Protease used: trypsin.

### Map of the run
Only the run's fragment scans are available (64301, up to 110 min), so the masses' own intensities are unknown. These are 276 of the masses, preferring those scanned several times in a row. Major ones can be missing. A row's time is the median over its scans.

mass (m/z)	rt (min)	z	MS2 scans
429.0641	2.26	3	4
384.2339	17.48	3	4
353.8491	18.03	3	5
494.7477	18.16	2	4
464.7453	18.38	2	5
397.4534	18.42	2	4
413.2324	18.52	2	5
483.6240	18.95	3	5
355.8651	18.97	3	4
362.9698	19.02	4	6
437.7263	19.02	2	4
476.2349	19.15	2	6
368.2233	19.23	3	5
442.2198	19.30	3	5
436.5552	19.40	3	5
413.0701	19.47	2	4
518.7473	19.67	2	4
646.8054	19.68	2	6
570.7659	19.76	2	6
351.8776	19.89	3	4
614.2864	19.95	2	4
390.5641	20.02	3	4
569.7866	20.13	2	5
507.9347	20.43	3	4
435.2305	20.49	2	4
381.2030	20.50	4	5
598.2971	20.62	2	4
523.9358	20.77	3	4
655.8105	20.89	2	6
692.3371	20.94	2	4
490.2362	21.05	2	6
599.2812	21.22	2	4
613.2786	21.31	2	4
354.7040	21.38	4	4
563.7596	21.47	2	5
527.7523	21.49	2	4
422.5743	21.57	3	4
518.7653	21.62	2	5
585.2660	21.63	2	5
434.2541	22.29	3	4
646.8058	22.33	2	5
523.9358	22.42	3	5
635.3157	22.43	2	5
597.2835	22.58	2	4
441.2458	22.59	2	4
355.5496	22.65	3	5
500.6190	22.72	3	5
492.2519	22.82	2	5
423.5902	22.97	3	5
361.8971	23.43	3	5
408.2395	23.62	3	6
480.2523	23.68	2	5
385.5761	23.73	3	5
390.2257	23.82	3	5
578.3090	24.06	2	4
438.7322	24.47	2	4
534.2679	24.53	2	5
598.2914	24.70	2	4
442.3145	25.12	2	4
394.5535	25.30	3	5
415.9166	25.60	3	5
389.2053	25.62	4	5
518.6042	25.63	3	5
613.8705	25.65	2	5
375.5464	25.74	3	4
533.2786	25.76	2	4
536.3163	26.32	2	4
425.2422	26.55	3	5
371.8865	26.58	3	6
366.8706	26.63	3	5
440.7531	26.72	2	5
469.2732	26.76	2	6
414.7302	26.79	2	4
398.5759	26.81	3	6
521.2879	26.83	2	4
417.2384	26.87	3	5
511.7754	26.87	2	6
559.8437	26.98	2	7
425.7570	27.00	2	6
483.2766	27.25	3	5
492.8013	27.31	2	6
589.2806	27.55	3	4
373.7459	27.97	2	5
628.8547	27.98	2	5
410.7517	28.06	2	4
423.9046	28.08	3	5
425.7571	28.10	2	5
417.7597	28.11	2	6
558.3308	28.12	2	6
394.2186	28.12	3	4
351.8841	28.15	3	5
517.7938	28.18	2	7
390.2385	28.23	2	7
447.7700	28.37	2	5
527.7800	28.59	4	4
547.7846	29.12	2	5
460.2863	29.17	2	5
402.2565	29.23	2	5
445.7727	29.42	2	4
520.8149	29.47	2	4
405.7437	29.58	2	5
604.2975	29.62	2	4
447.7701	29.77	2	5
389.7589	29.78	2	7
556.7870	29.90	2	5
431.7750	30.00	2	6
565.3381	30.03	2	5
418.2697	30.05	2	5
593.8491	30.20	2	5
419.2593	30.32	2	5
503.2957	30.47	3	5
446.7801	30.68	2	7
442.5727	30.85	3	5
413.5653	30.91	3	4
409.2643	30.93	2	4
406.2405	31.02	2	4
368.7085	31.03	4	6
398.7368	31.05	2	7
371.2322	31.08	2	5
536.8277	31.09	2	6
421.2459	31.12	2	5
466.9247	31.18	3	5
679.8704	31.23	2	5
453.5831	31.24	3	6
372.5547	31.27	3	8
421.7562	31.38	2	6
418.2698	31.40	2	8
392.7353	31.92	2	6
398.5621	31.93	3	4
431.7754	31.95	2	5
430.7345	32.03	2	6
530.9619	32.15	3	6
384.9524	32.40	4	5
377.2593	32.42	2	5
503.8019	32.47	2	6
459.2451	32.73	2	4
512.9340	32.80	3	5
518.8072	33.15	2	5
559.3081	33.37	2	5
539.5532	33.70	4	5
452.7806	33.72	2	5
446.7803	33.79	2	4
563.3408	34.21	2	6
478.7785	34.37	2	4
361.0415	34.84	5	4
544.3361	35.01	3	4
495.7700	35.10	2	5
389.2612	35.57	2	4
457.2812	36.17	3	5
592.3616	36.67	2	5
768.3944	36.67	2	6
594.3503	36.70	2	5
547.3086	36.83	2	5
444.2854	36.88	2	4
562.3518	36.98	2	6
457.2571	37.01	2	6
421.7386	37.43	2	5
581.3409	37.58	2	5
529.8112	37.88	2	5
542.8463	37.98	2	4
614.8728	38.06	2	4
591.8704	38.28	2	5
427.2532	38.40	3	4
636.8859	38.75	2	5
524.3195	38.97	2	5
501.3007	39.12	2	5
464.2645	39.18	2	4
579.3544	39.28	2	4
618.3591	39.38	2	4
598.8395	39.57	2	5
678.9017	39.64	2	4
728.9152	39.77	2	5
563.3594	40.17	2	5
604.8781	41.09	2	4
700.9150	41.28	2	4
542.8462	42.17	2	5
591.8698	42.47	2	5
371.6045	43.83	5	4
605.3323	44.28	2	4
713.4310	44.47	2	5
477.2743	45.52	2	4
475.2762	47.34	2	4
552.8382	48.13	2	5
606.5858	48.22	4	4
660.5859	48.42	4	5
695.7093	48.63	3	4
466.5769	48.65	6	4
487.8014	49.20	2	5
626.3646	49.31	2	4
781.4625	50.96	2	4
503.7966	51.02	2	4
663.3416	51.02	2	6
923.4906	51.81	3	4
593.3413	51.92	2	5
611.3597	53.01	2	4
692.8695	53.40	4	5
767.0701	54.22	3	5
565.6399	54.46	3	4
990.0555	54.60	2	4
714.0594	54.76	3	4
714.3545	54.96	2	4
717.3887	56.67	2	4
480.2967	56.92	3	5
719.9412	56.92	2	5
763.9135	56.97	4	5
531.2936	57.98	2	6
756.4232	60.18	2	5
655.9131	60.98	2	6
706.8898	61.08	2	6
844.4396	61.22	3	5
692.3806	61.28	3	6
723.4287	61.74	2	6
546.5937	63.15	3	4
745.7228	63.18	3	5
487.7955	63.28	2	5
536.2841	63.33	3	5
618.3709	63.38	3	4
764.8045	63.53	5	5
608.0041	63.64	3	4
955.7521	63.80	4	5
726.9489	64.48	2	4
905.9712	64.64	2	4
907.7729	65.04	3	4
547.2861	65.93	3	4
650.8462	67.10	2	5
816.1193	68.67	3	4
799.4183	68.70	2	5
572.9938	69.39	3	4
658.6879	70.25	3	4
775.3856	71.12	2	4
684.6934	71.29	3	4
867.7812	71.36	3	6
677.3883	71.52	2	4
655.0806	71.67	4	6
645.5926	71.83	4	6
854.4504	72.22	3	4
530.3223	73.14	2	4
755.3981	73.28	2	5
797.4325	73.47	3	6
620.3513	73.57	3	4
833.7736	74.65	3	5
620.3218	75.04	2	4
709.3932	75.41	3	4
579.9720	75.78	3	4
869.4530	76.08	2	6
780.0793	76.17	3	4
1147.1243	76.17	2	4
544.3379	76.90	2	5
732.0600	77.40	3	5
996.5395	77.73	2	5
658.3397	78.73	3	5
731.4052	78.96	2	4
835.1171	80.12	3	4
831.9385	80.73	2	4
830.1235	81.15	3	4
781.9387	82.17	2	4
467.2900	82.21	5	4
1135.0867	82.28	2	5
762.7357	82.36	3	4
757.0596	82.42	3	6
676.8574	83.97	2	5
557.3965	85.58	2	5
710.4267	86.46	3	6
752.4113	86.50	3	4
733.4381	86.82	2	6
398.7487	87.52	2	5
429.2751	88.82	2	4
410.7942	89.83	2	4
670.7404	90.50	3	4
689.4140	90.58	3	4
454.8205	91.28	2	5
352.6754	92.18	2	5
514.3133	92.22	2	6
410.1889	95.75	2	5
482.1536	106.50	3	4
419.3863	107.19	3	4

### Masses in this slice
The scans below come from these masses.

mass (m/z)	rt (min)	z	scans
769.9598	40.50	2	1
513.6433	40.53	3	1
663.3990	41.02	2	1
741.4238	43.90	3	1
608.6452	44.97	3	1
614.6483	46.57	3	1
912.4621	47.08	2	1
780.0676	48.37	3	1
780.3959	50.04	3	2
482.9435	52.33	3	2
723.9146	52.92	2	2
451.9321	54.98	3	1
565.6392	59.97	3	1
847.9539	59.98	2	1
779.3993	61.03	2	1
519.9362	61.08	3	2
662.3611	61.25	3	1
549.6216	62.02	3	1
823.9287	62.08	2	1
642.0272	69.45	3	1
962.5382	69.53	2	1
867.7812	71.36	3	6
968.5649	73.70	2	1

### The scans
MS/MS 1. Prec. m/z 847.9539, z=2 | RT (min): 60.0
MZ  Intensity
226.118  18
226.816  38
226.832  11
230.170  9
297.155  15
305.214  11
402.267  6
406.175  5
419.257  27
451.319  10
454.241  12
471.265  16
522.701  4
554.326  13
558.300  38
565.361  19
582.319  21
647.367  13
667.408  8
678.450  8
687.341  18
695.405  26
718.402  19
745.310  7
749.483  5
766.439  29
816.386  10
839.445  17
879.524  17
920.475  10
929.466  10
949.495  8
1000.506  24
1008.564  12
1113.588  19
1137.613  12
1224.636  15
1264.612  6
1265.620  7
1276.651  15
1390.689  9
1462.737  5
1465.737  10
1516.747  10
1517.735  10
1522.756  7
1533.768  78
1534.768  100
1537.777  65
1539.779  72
Annotated peaks:
471.27	y4
558.30	y5 +S
687.34	y6 +E
816.39	y7 +E
929.47	y8 +L
1000.51	y9 +A
1113.59	y10 +L
1276.65	y11 +Y
419.26	b1 +[TMTpro]-N
582.32	b2 +Y
695.41	b3 +L
766.44	b4 +A
879.52	b5 +L
1008.56	b6 +E
1137.61	b7 +E
1224.64	b8 +S
454.24	y4-NH3
554.33	a2
667.41	a3
839.45	precursor-NH3++
297.16	PQA internal
305.21	cleaved tag
Potential peptides: {"[TMTpro]-NYLALEESPQAR": 0.99}

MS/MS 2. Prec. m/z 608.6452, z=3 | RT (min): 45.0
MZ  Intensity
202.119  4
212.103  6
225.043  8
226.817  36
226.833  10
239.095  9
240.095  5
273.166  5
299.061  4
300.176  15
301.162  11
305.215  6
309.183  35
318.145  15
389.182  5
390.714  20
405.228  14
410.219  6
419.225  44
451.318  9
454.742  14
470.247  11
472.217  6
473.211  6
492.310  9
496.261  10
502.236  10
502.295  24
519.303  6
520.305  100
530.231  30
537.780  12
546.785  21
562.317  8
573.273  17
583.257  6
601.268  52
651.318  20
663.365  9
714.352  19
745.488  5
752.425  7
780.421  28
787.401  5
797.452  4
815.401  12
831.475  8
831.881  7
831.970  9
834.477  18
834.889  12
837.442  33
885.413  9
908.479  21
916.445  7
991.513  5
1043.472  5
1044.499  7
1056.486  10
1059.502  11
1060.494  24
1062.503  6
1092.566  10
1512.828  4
Annotated peaks:
301.16	y3 +GS[Dehydrated]R
473.21	y5 +GD
530.23	y6 +G
601.27	y7 +A
714.35	y8 +I
815.40	y9 +T
916.45	y10 +T
1044.50	y12 +GA
520.31	b3 +[TMTpro]-GGT
780.42	b5 +PY
837.44	b6 +G
908.48	b7 +A
583.26	y7-H2O
502.30	b3-H2O
991.51	b8-H2O
1092.57	b9-H2O
492.31	a3
752.43	a5
318.15	PYG internal
389.18	PYGA internal
305.22	cleaved tag
Potential peptides: {"[TMTpro]-GGTPYGATTIAGGDGS[Dehydrated]R": 0.70, "[TMTpro]-GGTPYGATTIAGGD[Dehydrated]GSR": 0.20}
The fragments leave the site open.

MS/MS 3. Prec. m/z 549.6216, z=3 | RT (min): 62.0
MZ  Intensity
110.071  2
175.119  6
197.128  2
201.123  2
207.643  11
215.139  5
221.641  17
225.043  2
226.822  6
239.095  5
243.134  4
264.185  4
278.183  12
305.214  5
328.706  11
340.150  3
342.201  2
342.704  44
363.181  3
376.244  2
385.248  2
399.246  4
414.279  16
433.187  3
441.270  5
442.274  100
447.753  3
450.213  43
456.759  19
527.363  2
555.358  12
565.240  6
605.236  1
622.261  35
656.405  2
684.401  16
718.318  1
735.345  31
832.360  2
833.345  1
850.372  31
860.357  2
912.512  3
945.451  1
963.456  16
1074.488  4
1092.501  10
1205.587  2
Annotated peaks:
175.12	y1 +R
363.18	y3 +GM
450.21	y4 +S
565.24	y5 +D
622.26	y6 +G
735.35	y7 +L
850.37	y8 +D
963.46	y9 +I
1092.50	y10 +E
1205.59	y11 +I
442.27	b1 +[TMTpro]-H
221.64	b1++
555.36	b2 +I
278.18	b2++
684.40	b3 +E
342.70	b3++
399.25	b4++ +I
912.51	b5 +D
456.76	b5++
433.19	y4-NH3
605.24	y6-NH3
718.32	y7-NH3
832.36	y8-H2O
833.35	y8-NH3
945.45	y9-H2O
1074.49	y10-H2O
447.75	b5-H2O++
414.28	a1
527.36	a2
656.41	a3
215.14	IE-CO internal
243.13	IE internal
342.20	IDL internal
110.07	imm. H
305.21	cleaved tag
Potential peptides: {"[TMTpro]-HIEIDLGDSGMR": 0.99}

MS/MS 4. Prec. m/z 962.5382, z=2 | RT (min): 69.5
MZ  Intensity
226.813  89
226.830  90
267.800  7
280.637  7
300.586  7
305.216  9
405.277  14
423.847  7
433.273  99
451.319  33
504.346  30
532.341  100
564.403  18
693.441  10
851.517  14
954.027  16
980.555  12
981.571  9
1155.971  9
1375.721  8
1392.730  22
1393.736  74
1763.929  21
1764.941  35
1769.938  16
Annotated peaks:
451.32	y1 +K[TMTpro]
564.40	y2 +I
693.44	y3 +E
851.52	y5 +GT
980.56	y6 +E
1392.73	y9 +PWE
433.27	b1 +[TMTpro]-Q
532.34	b2 +V
405.28	a1
504.35	a2
954.03	precursor-NH3++
305.22	cleaved tag
Potential peptides: {"[TMTpro]-QVPWEEGTEIK[TMTpro]": 0.99}

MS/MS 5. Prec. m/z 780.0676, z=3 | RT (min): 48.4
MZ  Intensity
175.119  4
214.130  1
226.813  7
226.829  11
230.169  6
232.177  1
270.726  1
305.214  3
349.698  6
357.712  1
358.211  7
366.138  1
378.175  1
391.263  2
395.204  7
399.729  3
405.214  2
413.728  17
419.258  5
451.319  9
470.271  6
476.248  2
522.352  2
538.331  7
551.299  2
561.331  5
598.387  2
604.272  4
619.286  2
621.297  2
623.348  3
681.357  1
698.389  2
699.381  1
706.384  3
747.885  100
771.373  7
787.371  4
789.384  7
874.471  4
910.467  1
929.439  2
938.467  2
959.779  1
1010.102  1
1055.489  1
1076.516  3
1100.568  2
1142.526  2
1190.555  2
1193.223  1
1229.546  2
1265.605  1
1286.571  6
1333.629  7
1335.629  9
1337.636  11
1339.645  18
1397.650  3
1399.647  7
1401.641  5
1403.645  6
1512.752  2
Annotated peaks:
175.12	y1 +R
1055.49	y9
1142.53	y10 +S
1229.55	y11 +S
1286.57	y12 +G
1399.65	y13 +I
1512.75	y14 +I
561.33	b3 +[TMTpro]-AAN
698.39	b4 +H
349.70	b4++
413.73	b5++ +Q
470.27	b6++ +I
706.38	b11++
681.36	b4-NH3
405.21	b5-NH3++
305.21	cleaved tag
Potential peptides: {"[TMTpro]-AANHQIIGSSQMYATAQSR": 0.99}

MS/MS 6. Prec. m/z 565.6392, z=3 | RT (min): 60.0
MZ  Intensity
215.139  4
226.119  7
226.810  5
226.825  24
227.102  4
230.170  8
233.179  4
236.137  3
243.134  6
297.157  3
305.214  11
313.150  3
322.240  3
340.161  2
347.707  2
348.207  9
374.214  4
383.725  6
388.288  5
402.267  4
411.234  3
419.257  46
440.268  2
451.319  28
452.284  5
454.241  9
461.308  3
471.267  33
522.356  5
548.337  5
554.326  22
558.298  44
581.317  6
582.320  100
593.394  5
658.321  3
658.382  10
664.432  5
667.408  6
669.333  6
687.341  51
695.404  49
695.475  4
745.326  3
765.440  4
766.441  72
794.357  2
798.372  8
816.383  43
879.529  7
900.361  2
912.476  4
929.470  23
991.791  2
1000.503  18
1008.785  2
The same neutral mass as scan 1, at another charge and at about the same time. The peaks in common include that scan's b4, b5, y4, y5, y6, y7, y8 and y9.
Annotated peaks:
374.21	y3 +QAR
471.27	y4 +P
236.14	y4++
558.30	y5 +S
687.34	y6 +E
816.38	y7 +E
929.47	y8 +L
1000.50	y9 +A
419.26	b1 +[TMTpro]-N
582.32	b2 +Y
695.40	b3 +L
766.44	b4 +A
879.53	b5 +L
454.24	y4-NH3
669.33	y6-H2O
798.37	y7-H2O
554.33	a2
667.41	a3
215.14	LE-CO internal
226.12	PQ internal
243.13	LE internal
297.16	PQA internal
313.15	SPQ internal
305.21	cleaved tag
Potential peptides: {"[TMTpro]-NYLALEESPQAR": 0.99}

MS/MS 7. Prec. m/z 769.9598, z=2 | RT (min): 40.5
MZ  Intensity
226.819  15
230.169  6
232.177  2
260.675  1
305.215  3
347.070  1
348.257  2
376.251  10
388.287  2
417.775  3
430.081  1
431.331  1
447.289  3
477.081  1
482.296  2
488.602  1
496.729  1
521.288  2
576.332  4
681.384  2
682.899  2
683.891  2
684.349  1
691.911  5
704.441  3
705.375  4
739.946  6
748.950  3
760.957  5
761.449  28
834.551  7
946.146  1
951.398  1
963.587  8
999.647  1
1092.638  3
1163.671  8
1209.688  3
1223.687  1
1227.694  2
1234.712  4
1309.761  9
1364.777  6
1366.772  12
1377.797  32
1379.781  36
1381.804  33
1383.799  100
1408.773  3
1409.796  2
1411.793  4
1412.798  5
Annotated peaks:
834.55	y4
417.78	y4++
963.59	y5 +E
482.30	y5++
1092.64	y6 +E
1163.67	y7 +A
376.25	b1 +[TMTpro]-A
447.29	b2 +A
576.33	b3 +E
705.38	b4 +E
1364.78	b7 +LNK[TMTpro]
682.90	b7++
704.44	y3-NH3
348.26	a1
760.96	precursor-H2O++
761.45	precursor-NH3++
305.22	cleaved tag
Potential peptides: {"[TMTpro]-AAEELNK[TMTpro]R": 0.98}

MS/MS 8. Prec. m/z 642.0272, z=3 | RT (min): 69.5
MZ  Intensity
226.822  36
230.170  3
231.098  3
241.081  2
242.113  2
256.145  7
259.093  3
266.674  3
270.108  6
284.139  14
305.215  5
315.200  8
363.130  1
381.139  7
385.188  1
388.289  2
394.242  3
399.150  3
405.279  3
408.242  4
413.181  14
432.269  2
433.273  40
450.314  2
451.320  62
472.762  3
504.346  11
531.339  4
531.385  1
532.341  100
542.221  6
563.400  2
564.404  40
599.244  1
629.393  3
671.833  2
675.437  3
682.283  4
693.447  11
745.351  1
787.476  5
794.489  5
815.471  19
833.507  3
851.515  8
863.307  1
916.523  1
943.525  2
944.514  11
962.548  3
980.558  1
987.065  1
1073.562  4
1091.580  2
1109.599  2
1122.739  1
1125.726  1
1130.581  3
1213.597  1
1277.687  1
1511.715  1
The same neutral mass as scan 4, in a different charge state and at about the same time. The peaks in common include that scan's b1, b2, y1, y2, y3, y5 and y6.
Annotated peaks:
451.32	y1 +K[TMTpro]
564.40	y2 +I
693.45	y3 +E
794.49	y4 +T
851.52	y5 +G
980.56	y6 +E
1109.60	y7 +E
433.27	b1 +[TMTpro]-Q
532.34	b2 +V
629.39	b3 +P
815.47	b4 +W
944.51	b5 +E
1073.56	b6 +E
1130.58	b7 +G
675.44	y3-H2O
833.51	y5-H2O
962.55	y6-H2O
1091.58	y7-H2O
405.28	a1
504.35	a2
787.48	a4
916.52	a5
231.10	TE internal
241.08	EE-H2O internal
256.15	PW-CO internal
259.09	EE internal
284.14	PW internal
413.18	PWE internal
542.22	PWEE internal
599.24	PWEEG internal
305.22	cleaved tag
Potential peptides: {"[TMTpro]-QVPWEEGTEIK[TMTpro]": 0.99}

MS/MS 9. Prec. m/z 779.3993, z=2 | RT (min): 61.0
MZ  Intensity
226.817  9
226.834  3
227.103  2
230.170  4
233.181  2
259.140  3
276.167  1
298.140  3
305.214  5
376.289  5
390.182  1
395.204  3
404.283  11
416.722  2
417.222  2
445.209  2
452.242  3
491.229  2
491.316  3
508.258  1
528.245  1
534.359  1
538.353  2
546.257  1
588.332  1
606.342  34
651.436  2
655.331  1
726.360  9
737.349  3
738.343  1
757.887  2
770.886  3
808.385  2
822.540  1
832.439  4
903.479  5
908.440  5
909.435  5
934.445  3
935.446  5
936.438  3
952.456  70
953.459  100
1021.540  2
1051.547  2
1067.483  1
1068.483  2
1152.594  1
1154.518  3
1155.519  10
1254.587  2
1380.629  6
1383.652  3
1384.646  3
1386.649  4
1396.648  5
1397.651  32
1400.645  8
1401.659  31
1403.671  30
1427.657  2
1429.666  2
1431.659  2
Annotated peaks:
276.17	y2 +TR
508.26	y4 +TM
726.36	y6 +AF
952.46	y8 +PE
1067.48	y9 +D
1154.52	y10 +S
404.28	b1 +[TMTpro]-V
491.32	b2 +S
606.34	b3 +D
832.44	b5 +PE
903.48	b6 +A
259.14	y2-NH3
390.18	y3-NH3
491.23	y4-NH3
934.45	y8-H2O
588.33	b3-H2O
376.29	a1
770.89	precursor-NH3++
298.14	PEA internal
445.21	PEAF internal
546.26	PEAFT internal
305.21	cleaved tag
Potential peptides: {"[TMTpro]-VSDPEAFTMTR": 0.99}

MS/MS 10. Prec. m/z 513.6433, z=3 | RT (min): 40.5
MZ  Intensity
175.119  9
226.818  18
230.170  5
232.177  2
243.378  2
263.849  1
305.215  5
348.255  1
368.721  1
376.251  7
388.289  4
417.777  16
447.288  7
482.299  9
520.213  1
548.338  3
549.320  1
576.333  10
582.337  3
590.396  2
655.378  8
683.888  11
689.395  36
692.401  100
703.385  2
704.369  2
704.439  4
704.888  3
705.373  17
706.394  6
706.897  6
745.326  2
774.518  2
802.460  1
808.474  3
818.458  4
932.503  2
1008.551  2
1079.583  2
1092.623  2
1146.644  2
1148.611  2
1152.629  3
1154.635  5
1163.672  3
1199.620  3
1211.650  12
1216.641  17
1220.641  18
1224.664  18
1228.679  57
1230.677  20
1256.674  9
The same neutral mass as scan 7, in a different charge state and at about the same time. Shared peaks include that scan's b1, b2, b3, b4, y4++, y5++, y6 and y7.
Annotated peaks:
175.12	y1 +R
417.78	y4++ +LNK[TMTpro]
482.30	y5++ +E
1092.62	y6 +E
1163.67	y7 +A
582.34	y7++
376.25	b1 +[TMTpro]-A
447.29	b2 +A
576.33	b3 +E
705.37	b4 +E
818.46	b5 +L
932.50	b6 +N
590.40	y2-NH3
704.44	y3-NH3
1146.64	y7-NH3
348.26	a1
548.34	a3
305.22	cleaved tag
Potential peptides: {"[TMTpro]-AAEELNK[TMTpro]R": 0.99}

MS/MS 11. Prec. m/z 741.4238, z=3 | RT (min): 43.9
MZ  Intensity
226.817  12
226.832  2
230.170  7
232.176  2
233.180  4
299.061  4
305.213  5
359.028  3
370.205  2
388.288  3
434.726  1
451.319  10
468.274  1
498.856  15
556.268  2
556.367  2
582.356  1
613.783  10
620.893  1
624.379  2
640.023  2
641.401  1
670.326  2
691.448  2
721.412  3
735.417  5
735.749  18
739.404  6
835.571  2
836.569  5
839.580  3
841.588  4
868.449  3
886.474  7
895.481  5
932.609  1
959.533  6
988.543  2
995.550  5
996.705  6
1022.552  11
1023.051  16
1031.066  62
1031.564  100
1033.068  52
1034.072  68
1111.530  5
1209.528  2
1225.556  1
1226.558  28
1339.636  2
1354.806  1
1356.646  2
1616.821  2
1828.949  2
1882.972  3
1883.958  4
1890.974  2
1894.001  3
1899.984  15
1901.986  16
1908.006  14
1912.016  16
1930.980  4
Annotated peaks:
451.32	y1 +K[TMTpro]
996.71	y3 +LK[TMTpro]
498.86	y3++
556.37	y4++ +D
620.89	y5++ +E
1354.81	y6 +N
468.27	b1 +[TMTpro]-Y
624.38	b2 +R
739.40	b3 +D
370.21	b3++
868.45	b4 +E
434.73	b4++
1111.53	b6 +NE
556.27	b6++
1226.56	b7 +D
613.78	b7++
1339.64	b8 +L
670.33	b8++
886.47	b9++ +K[TMTpro]
1209.53	b7-NH3
735.42	precursor-H2O+++
735.75	precursor-NH3+++
305.21	cleaved tag
Potential peptides: {"[TMTpro]-YRDENEDLK[TMTpro]K[TMTpro]": 0.99}

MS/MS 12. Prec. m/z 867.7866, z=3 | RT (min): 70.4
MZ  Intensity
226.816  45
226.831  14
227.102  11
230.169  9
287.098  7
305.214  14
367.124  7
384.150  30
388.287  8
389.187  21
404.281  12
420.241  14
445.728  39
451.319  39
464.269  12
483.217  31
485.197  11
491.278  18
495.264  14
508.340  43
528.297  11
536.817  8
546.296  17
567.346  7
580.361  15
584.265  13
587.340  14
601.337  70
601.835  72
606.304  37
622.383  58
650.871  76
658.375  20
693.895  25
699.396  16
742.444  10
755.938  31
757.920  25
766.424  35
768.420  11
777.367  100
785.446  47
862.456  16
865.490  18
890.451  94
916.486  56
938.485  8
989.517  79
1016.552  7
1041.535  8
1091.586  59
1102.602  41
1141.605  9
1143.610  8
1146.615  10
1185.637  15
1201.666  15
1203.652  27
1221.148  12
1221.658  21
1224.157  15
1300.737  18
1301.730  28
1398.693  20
Annotated peaks:
451.32	y1 +K[TMTpro]
508.34	y2 +G
622.38	y3 +N
785.45	y4 +Y
916.49	y5 +M
1398.69	y10
491.28	b2 +[TMTpro]-GE
606.30	b3 +N[Deamidated]
777.37	b5 +GN
890.45	b6 +L
989.52	b7 +V
1102.60	b8 +I
1203.65	b9 +T
768.42	y4-NH3
1185.64	b9-H2O
862.46	a6
287.10	N[Deamidated]GN internal
384.15	PDGN internal
483.22	PDGNV internal
305.21	cleaved tag
Potential peptides: {"[TMTpro]-GEN[Deamidated]GNLVITPDGNVMYNGK[TMTpro]": 0.99}

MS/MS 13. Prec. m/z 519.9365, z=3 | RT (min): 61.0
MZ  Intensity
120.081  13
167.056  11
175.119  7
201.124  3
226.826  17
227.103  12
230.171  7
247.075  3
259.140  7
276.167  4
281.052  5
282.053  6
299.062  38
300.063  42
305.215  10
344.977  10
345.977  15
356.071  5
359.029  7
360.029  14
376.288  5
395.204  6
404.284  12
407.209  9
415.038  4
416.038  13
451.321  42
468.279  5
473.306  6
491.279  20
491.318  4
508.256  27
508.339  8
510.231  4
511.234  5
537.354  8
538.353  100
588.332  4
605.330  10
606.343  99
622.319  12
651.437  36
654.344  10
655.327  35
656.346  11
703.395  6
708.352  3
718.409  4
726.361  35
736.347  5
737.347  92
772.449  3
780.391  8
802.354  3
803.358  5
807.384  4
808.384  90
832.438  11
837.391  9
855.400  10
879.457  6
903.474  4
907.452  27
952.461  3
Same neutral mass as scan 9, in a different charge state and at about the same time. Recurring here: scan 9's b2, b3, b5, b6, y2, y4, y6 and y8.
Annotated peaks:
175.12	y1 +R
276.17	y2 +T
407.21	y3 +M
508.26	y4 +T
655.33	y5 +F
726.36	y6 +A
855.40	y7 +E
952.46	y8 +P
404.28	b1 +[TMTpro]-V
491.32	b2 +S
606.34	b3 +D
703.40	b4 +P
832.44	b5 +E
903.47	b6 +A
259.14	y2-NH3
708.35	y6-H2O
837.39	y7-H2O
473.31	b2-H2O
588.33	b3-H2O
376.29	a1
120.08	imm. F
305.22	cleaved tag
Potential peptides: {"[TMTpro]-VSDPEAFTMTR": 0.99}

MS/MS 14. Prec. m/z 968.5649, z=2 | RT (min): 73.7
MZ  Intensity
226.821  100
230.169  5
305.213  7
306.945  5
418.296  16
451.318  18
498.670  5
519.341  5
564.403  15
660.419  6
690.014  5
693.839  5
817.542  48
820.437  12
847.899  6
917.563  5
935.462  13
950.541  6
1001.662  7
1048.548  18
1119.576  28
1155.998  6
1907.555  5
Annotated peaks:
451.32	y1 +K[TMTpro]
564.40	y2 +L
817.54	y5 +PGV
1001.66	y7 +LA
418.30	b1 +[TMTpro]-I
519.34	b2 +T
820.44	b5 +Q[Deamidated]GD
935.46	b6 +D
1048.55	b7 +L
1119.58	b8 +A
305.21	cleaved tag
Potential peptides: {"[TMTpro]-ITQ[Deamidated]GDDLAPGVLK[TMTpro]": 0.95}

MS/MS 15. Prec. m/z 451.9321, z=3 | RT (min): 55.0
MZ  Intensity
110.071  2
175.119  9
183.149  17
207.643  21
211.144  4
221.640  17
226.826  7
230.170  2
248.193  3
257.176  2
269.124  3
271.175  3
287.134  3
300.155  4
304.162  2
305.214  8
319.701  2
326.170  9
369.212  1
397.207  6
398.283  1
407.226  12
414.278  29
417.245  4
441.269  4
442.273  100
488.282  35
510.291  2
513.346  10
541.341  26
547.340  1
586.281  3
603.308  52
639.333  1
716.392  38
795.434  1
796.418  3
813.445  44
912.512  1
Annotated peaks:
175.12	y1 +R
304.16	y2 +E
417.25	y3 +L
488.28	y4 +A
603.31	y5 +D
716.39	y6 +L
813.45	y7 +P
407.23	y7++
912.51	y8 +V
442.27	b1 +[TMTpro]-H
221.64	b1++
541.34	b2 +V
271.18	b2++
319.70	b3++ +P
287.13	y2-NH3
586.28	y5-NH3
795.43	y7-H2O
796.42	y7-NH3
414.28	a1
513.35	a2
183.15	PL-CO internal
211.14	PL internal
300.16	LDA internal
326.17	PLD internal
397.21	PLDA internal
510.29	PLDAL internal
639.33	PLDALE internal
110.07	imm. H
305.21	cleaved tag
Potential peptides: {"[TMTpro]-HVPLDALER": 0.99}

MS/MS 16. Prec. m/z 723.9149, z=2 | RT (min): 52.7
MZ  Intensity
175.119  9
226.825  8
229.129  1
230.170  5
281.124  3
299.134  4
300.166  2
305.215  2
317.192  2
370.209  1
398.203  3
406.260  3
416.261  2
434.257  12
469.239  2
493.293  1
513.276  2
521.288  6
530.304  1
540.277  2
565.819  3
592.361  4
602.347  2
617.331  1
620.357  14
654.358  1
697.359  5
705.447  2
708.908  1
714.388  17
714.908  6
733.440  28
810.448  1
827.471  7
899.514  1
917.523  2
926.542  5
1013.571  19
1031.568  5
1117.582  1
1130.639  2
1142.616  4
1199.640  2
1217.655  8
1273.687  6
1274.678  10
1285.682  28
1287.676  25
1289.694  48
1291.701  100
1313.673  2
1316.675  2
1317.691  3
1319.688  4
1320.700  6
Annotated peaks:
175.12	y1 +R
317.19	y3 +AA
416.26	y4 +V
530.30	y5 +N
617.33	y6 +S
714.39	y7 +P
827.47	y8 +L
926.54	y9 +V
1013.57	y10 +S
434.26	b1 +[TMTpro]-E
521.29	b2 +S
620.36	b3 +V
733.44	b4 +L
917.52	b6 +PS
1031.57	b7 +N
1130.64	b8 +V
229.13	y2-NH3
300.17	y3-NH3
513.28	y5-NH3
697.36	y7-NH3
810.45	y8-NH3
602.35	b3-H2O
899.51	b6-H2O
406.26	a1
493.29	a2
592.36	a3
705.45	a4
714.91	precursor-H2O++
281.12	PSN-H2O internal
299.13	PSN internal
398.20	PSNV internal
469.24	PSNVA internal
540.28	PSNVAA internal
305.22	cleaved tag
Potential peptides: {"[TMTpro]-ESVLPSNVAAR": 0.99}

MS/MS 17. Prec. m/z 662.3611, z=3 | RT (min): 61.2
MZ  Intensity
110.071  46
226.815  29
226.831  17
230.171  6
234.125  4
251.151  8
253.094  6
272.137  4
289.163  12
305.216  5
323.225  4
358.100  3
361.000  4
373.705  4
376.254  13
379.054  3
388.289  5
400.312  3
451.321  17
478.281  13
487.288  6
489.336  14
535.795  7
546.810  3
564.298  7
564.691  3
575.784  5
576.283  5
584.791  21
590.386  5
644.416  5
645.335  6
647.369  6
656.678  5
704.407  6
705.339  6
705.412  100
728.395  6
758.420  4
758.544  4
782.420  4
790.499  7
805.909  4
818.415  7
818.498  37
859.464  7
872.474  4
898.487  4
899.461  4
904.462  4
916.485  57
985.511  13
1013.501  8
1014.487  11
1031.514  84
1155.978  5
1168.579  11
Annotated peaks:
289.16	y2 +NR
645.34	y5 +NIE
758.42	y6 +L
859.46	y7 +T
916.49	y8 +G
376.25	b1 +[TMTpro]-A
489.34	b2 +I
590.39	b3 +T
705.41	b4 +D
818.50	b5 +L
478.28	b6++ +H
272.14	y2-NH3
898.49	y8-H2O
899.46	y8-NH3
1013.50	y9-NH3
575.78	y10-NH3++
790.50	a5
251.15	LH internal
110.07	imm. H
305.22	cleaved tag
576.28	y10-NH3++ M+1
Potential peptides: {"[TMTpro]-AITDLHNGTLNIENR": 0.99}

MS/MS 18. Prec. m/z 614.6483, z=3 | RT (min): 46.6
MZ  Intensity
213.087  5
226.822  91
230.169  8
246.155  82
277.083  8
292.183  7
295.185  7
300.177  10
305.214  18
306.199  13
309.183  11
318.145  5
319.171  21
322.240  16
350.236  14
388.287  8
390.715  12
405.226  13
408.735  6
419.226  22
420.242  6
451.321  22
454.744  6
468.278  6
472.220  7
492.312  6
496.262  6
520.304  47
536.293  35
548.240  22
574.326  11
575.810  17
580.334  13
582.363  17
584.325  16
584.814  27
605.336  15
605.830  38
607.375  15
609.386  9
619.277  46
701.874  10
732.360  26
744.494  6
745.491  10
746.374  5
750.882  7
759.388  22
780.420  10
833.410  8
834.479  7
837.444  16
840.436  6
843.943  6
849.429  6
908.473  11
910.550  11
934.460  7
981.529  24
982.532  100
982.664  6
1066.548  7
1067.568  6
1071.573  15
Annotated peaks:
319.17	y3 +GSR
548.24	y6 +GGD
619.28	y7 +A
732.36	y8 +I
833.41	y9 +T
934.46	y10 +T
520.30	b3 +[TMTpro]-GGT
780.42	b5 +PY
837.44	b6 +G
908.47	b7 +A
492.31	a3
318.15	PYG internal
305.21	cleaved tag
Potential peptides: {"[TMTpro]-GGTPYGATTIAGGDGSR": 0.99}

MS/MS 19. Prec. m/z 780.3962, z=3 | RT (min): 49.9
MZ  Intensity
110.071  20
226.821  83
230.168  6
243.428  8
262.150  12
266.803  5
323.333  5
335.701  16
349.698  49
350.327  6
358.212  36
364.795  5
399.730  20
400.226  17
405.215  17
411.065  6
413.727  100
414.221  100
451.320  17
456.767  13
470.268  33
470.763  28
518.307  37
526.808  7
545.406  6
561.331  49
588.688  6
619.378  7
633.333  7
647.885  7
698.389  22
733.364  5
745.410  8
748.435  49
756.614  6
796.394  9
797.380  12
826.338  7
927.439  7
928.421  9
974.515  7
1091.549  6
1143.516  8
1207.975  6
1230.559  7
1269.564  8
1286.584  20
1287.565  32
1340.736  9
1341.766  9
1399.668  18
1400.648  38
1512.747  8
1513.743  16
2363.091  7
Against scan 5, this peptide measures about 0.99 Da heavier. Recurring here: scan 5's b3, b4, b4++, b5++ and b6++. Shifted by that mass: that scan's y10 to 1143.52, y12 to 1287.57, y13 to 1400.65, y14 to 1513.74.
Annotated peaks:
262.15	y2 +SR
633.33	y6
796.39	y7 +Y
927.44	y8 +M
1143.52	y10 +SQ[Deamidated]
1287.57	y12 +GS
1400.65	y13 +I
1513.74	y14 +I
561.33	b3 +[TMTpro]-AAN
698.39	b4 +H
349.70	b4++
413.73	b5++ +Q
470.27	b6++ +I
526.81	b7++ +I
1269.56	y12-H2O
405.22	b5-NH3++
518.31	b7-NH3++
110.07	imm. H
Potential peptides: {"[TMTpro]-AANHQIIGSSQ[Deamidated]MYATAQSR": 0.85, "[TMTpro]-AANHQIIGSSQMYATAQ[Deamidated]SR": 0.05}
The fragments leave the site open.

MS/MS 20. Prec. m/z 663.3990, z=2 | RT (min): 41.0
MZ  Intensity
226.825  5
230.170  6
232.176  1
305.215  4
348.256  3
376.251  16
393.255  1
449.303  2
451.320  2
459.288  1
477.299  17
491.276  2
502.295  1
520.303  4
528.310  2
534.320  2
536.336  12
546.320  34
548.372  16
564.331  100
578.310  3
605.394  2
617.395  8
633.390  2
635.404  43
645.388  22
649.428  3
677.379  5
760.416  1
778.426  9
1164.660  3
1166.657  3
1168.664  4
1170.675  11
Annotated peaks:
451.32	y1 +K[TMTpro]
548.37	y2 +P
491.28	b2 +[TMTpro]-GE
578.31	b3 +S
677.38	b4 +V
778.43	b5 +T
760.42	b5-H2O
305.22	cleaved tag
Potential peptides: {"[TMTpro]-GESVTPK[TMTpro]": 0.90}

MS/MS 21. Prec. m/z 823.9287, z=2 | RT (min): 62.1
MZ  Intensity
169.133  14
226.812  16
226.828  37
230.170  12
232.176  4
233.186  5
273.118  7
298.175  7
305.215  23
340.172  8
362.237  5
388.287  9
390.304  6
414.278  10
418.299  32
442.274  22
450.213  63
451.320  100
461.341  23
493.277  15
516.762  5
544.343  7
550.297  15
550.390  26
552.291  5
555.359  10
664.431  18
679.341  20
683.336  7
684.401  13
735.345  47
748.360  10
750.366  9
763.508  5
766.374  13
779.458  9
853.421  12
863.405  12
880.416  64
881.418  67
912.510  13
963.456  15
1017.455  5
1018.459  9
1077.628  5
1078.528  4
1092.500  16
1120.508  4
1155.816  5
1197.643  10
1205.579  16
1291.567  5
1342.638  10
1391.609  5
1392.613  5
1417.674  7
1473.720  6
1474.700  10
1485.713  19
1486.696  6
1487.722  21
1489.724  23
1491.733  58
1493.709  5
The same neutral mass as scan 3, in a different charge state and at about the same time. Recurring here: scan 3's b2, b3, b5, y4, y7, y9, y10 and y11.
Annotated peaks:
450.21	y4
735.35	y7 +LGD
963.46	y9 +ID
1092.50	y10 +E
1205.58	y11 +I
442.27	b1 +[TMTpro]-H
555.36	b2 +I
684.40	b3 +E
912.51	b5 +ID
1197.64	b8 +LGD
414.28	a1
305.22	cleaved tag
Potential peptides: {"[TMTpro]-HIEIDLGDSGMR": 0.90}

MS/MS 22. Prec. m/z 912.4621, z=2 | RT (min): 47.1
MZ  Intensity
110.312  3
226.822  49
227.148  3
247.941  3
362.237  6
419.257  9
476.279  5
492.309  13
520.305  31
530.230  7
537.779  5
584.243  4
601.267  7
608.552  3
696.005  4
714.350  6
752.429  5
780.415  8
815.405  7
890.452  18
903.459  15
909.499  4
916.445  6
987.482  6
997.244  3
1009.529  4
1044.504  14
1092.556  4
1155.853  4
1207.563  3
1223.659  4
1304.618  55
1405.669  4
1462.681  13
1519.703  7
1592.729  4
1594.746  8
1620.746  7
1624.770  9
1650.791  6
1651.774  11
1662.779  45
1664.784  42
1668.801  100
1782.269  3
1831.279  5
Against scan 18, the neutral mass is about 18.01 Da lighter. Recurring here: scan 18's b3 and b5. Shifted by that mass: scan 18's y6 to 530.23, y7 to 601.27, y8 to 714.35, y9 to 815.41, y10 to 916.45.
Annotated peaks:
530.23	y6
601.27	y7 +A
714.35	y8 +I
815.41	y9 +T
916.45	y10 +T
987.48	y11 +A
1044.50	y12 +G
1207.56	y13 +Y
1304.62	y14 +P
1405.67	y15 +T
1462.68	y16 +G
362.24	b1 +[TMTpro]-G
419.26	b2 +G
520.31	b3 +T
780.42	b5 +PY
1009.53	b8 +GAT
1223.66	b10 +TI
584.24	y7-NH3
1092.56	b9-H2O
492.31	a3
752.43	a5
903.46	precursor-H2O++
Potential peptides: {"[TMTpro]-GGTPYGATTIAGGD[Dehydrated]GSR": 0.50, "[TMTpro]-GGTPYGATTIAGGDGS[Dehydrated]R": 0.35}
The fragments leave the site open.

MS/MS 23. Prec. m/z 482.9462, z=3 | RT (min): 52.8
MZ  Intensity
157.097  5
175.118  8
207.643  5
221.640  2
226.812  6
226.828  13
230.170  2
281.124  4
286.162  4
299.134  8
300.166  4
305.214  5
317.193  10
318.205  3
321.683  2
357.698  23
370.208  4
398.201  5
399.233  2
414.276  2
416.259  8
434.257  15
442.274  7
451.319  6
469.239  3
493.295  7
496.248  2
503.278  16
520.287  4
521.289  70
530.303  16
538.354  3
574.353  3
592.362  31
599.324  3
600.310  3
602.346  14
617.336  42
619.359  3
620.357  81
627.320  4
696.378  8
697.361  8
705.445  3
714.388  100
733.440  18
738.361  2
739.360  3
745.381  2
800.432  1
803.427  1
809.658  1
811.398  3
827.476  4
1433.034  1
The same neutral mass as scan 16, in a different charge state and at about the same time. The peaks in common include that scan's b4, y1, y3, y4, y5, y6, y7 and y8.
Annotated peaks:
175.12	y1 +R
317.19	y3 +AA
416.26	y4 +V
530.30	y5 +N
617.34	y6 +S
714.39	y7 +P
357.70	y7++
827.48	y8 +L
434.26	b1 +[TMTpro]-E
521.29	b2 +S
620.36	b3 +V
733.44	b4 +L
300.17	y3-NH3
399.23	y4-NH3
599.32	y6-H2O
600.31	y6-NH3
696.38	y7-H2O
697.36	y7-NH3
503.28	b2-H2O
602.35	b3-H2O
493.30	a2
592.36	a3
705.45	a4
281.12	PSN-H2O internal
299.13	PSN internal
398.20	PSNV internal
469.24	PSNVA internal
305.21	cleaved tag
Potential peptides: {"[TMTpro]-ESVLPSNVAAR": 0.99}

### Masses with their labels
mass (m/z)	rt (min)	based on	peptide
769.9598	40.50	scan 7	[TMTpro]-AAEELNK[TMTpro]R
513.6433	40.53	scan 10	[TMTpro]-AAEELNK[TMTpro]R
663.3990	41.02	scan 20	[TMTpro]-GESVTPK[TMTpro]
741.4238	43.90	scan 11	[TMTpro]-YRDENEDLK[TMTpro]K[TMTpro]
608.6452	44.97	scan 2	[TMTpro]-GGTPYGATTIAGGDGS[Dehydrated]R (site uncertain)
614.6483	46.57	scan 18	[TMTpro]-GGTPYGATTIAGGDGSR
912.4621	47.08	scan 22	[TMTpro]-GGTPYGATTIAGGD[Dehydrated]GSR (site uncertain)
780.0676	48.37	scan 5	[TMTpro]-AANHQIIGSSQMYATAQSR
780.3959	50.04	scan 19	[TMTpro]-AANHQIIGSSQ[Deamidated]MYATAQSR (site uncertain)
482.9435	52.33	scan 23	[TMTpro]-ESVLPSNVAAR
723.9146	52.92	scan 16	[TMTpro]-ESVLPSNVAAR
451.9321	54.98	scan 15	[TMTpro]-HVPLDALER
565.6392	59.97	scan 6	[TMTpro]-NYLALEESPQAR
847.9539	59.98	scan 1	[TMTpro]-NYLALEESPQAR
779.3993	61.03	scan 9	[TMTpro]-VSDPEAFTMTR
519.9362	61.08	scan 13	[TMTpro]-VSDPEAFTMTR
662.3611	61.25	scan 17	[TMTpro]-AITDLHNGTLNIENR
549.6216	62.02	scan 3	[TMTpro]-HIEIDLGDSGMR
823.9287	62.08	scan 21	[TMTpro]-HIEIDLGDSGMR
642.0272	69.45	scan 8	[TMTpro]-QVPWEEGTEIK[TMTpro]
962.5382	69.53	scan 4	[TMTpro]-QVPWEEGTEIK[TMTpro]
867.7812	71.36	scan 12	[TMTpro]-GEN[Deamidated]GNLVITPDGNVMYNGK[TMTpro]
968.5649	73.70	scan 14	[TMTpro]-ITQ[Deamidated]GDDLAPGVLK[TMTpro]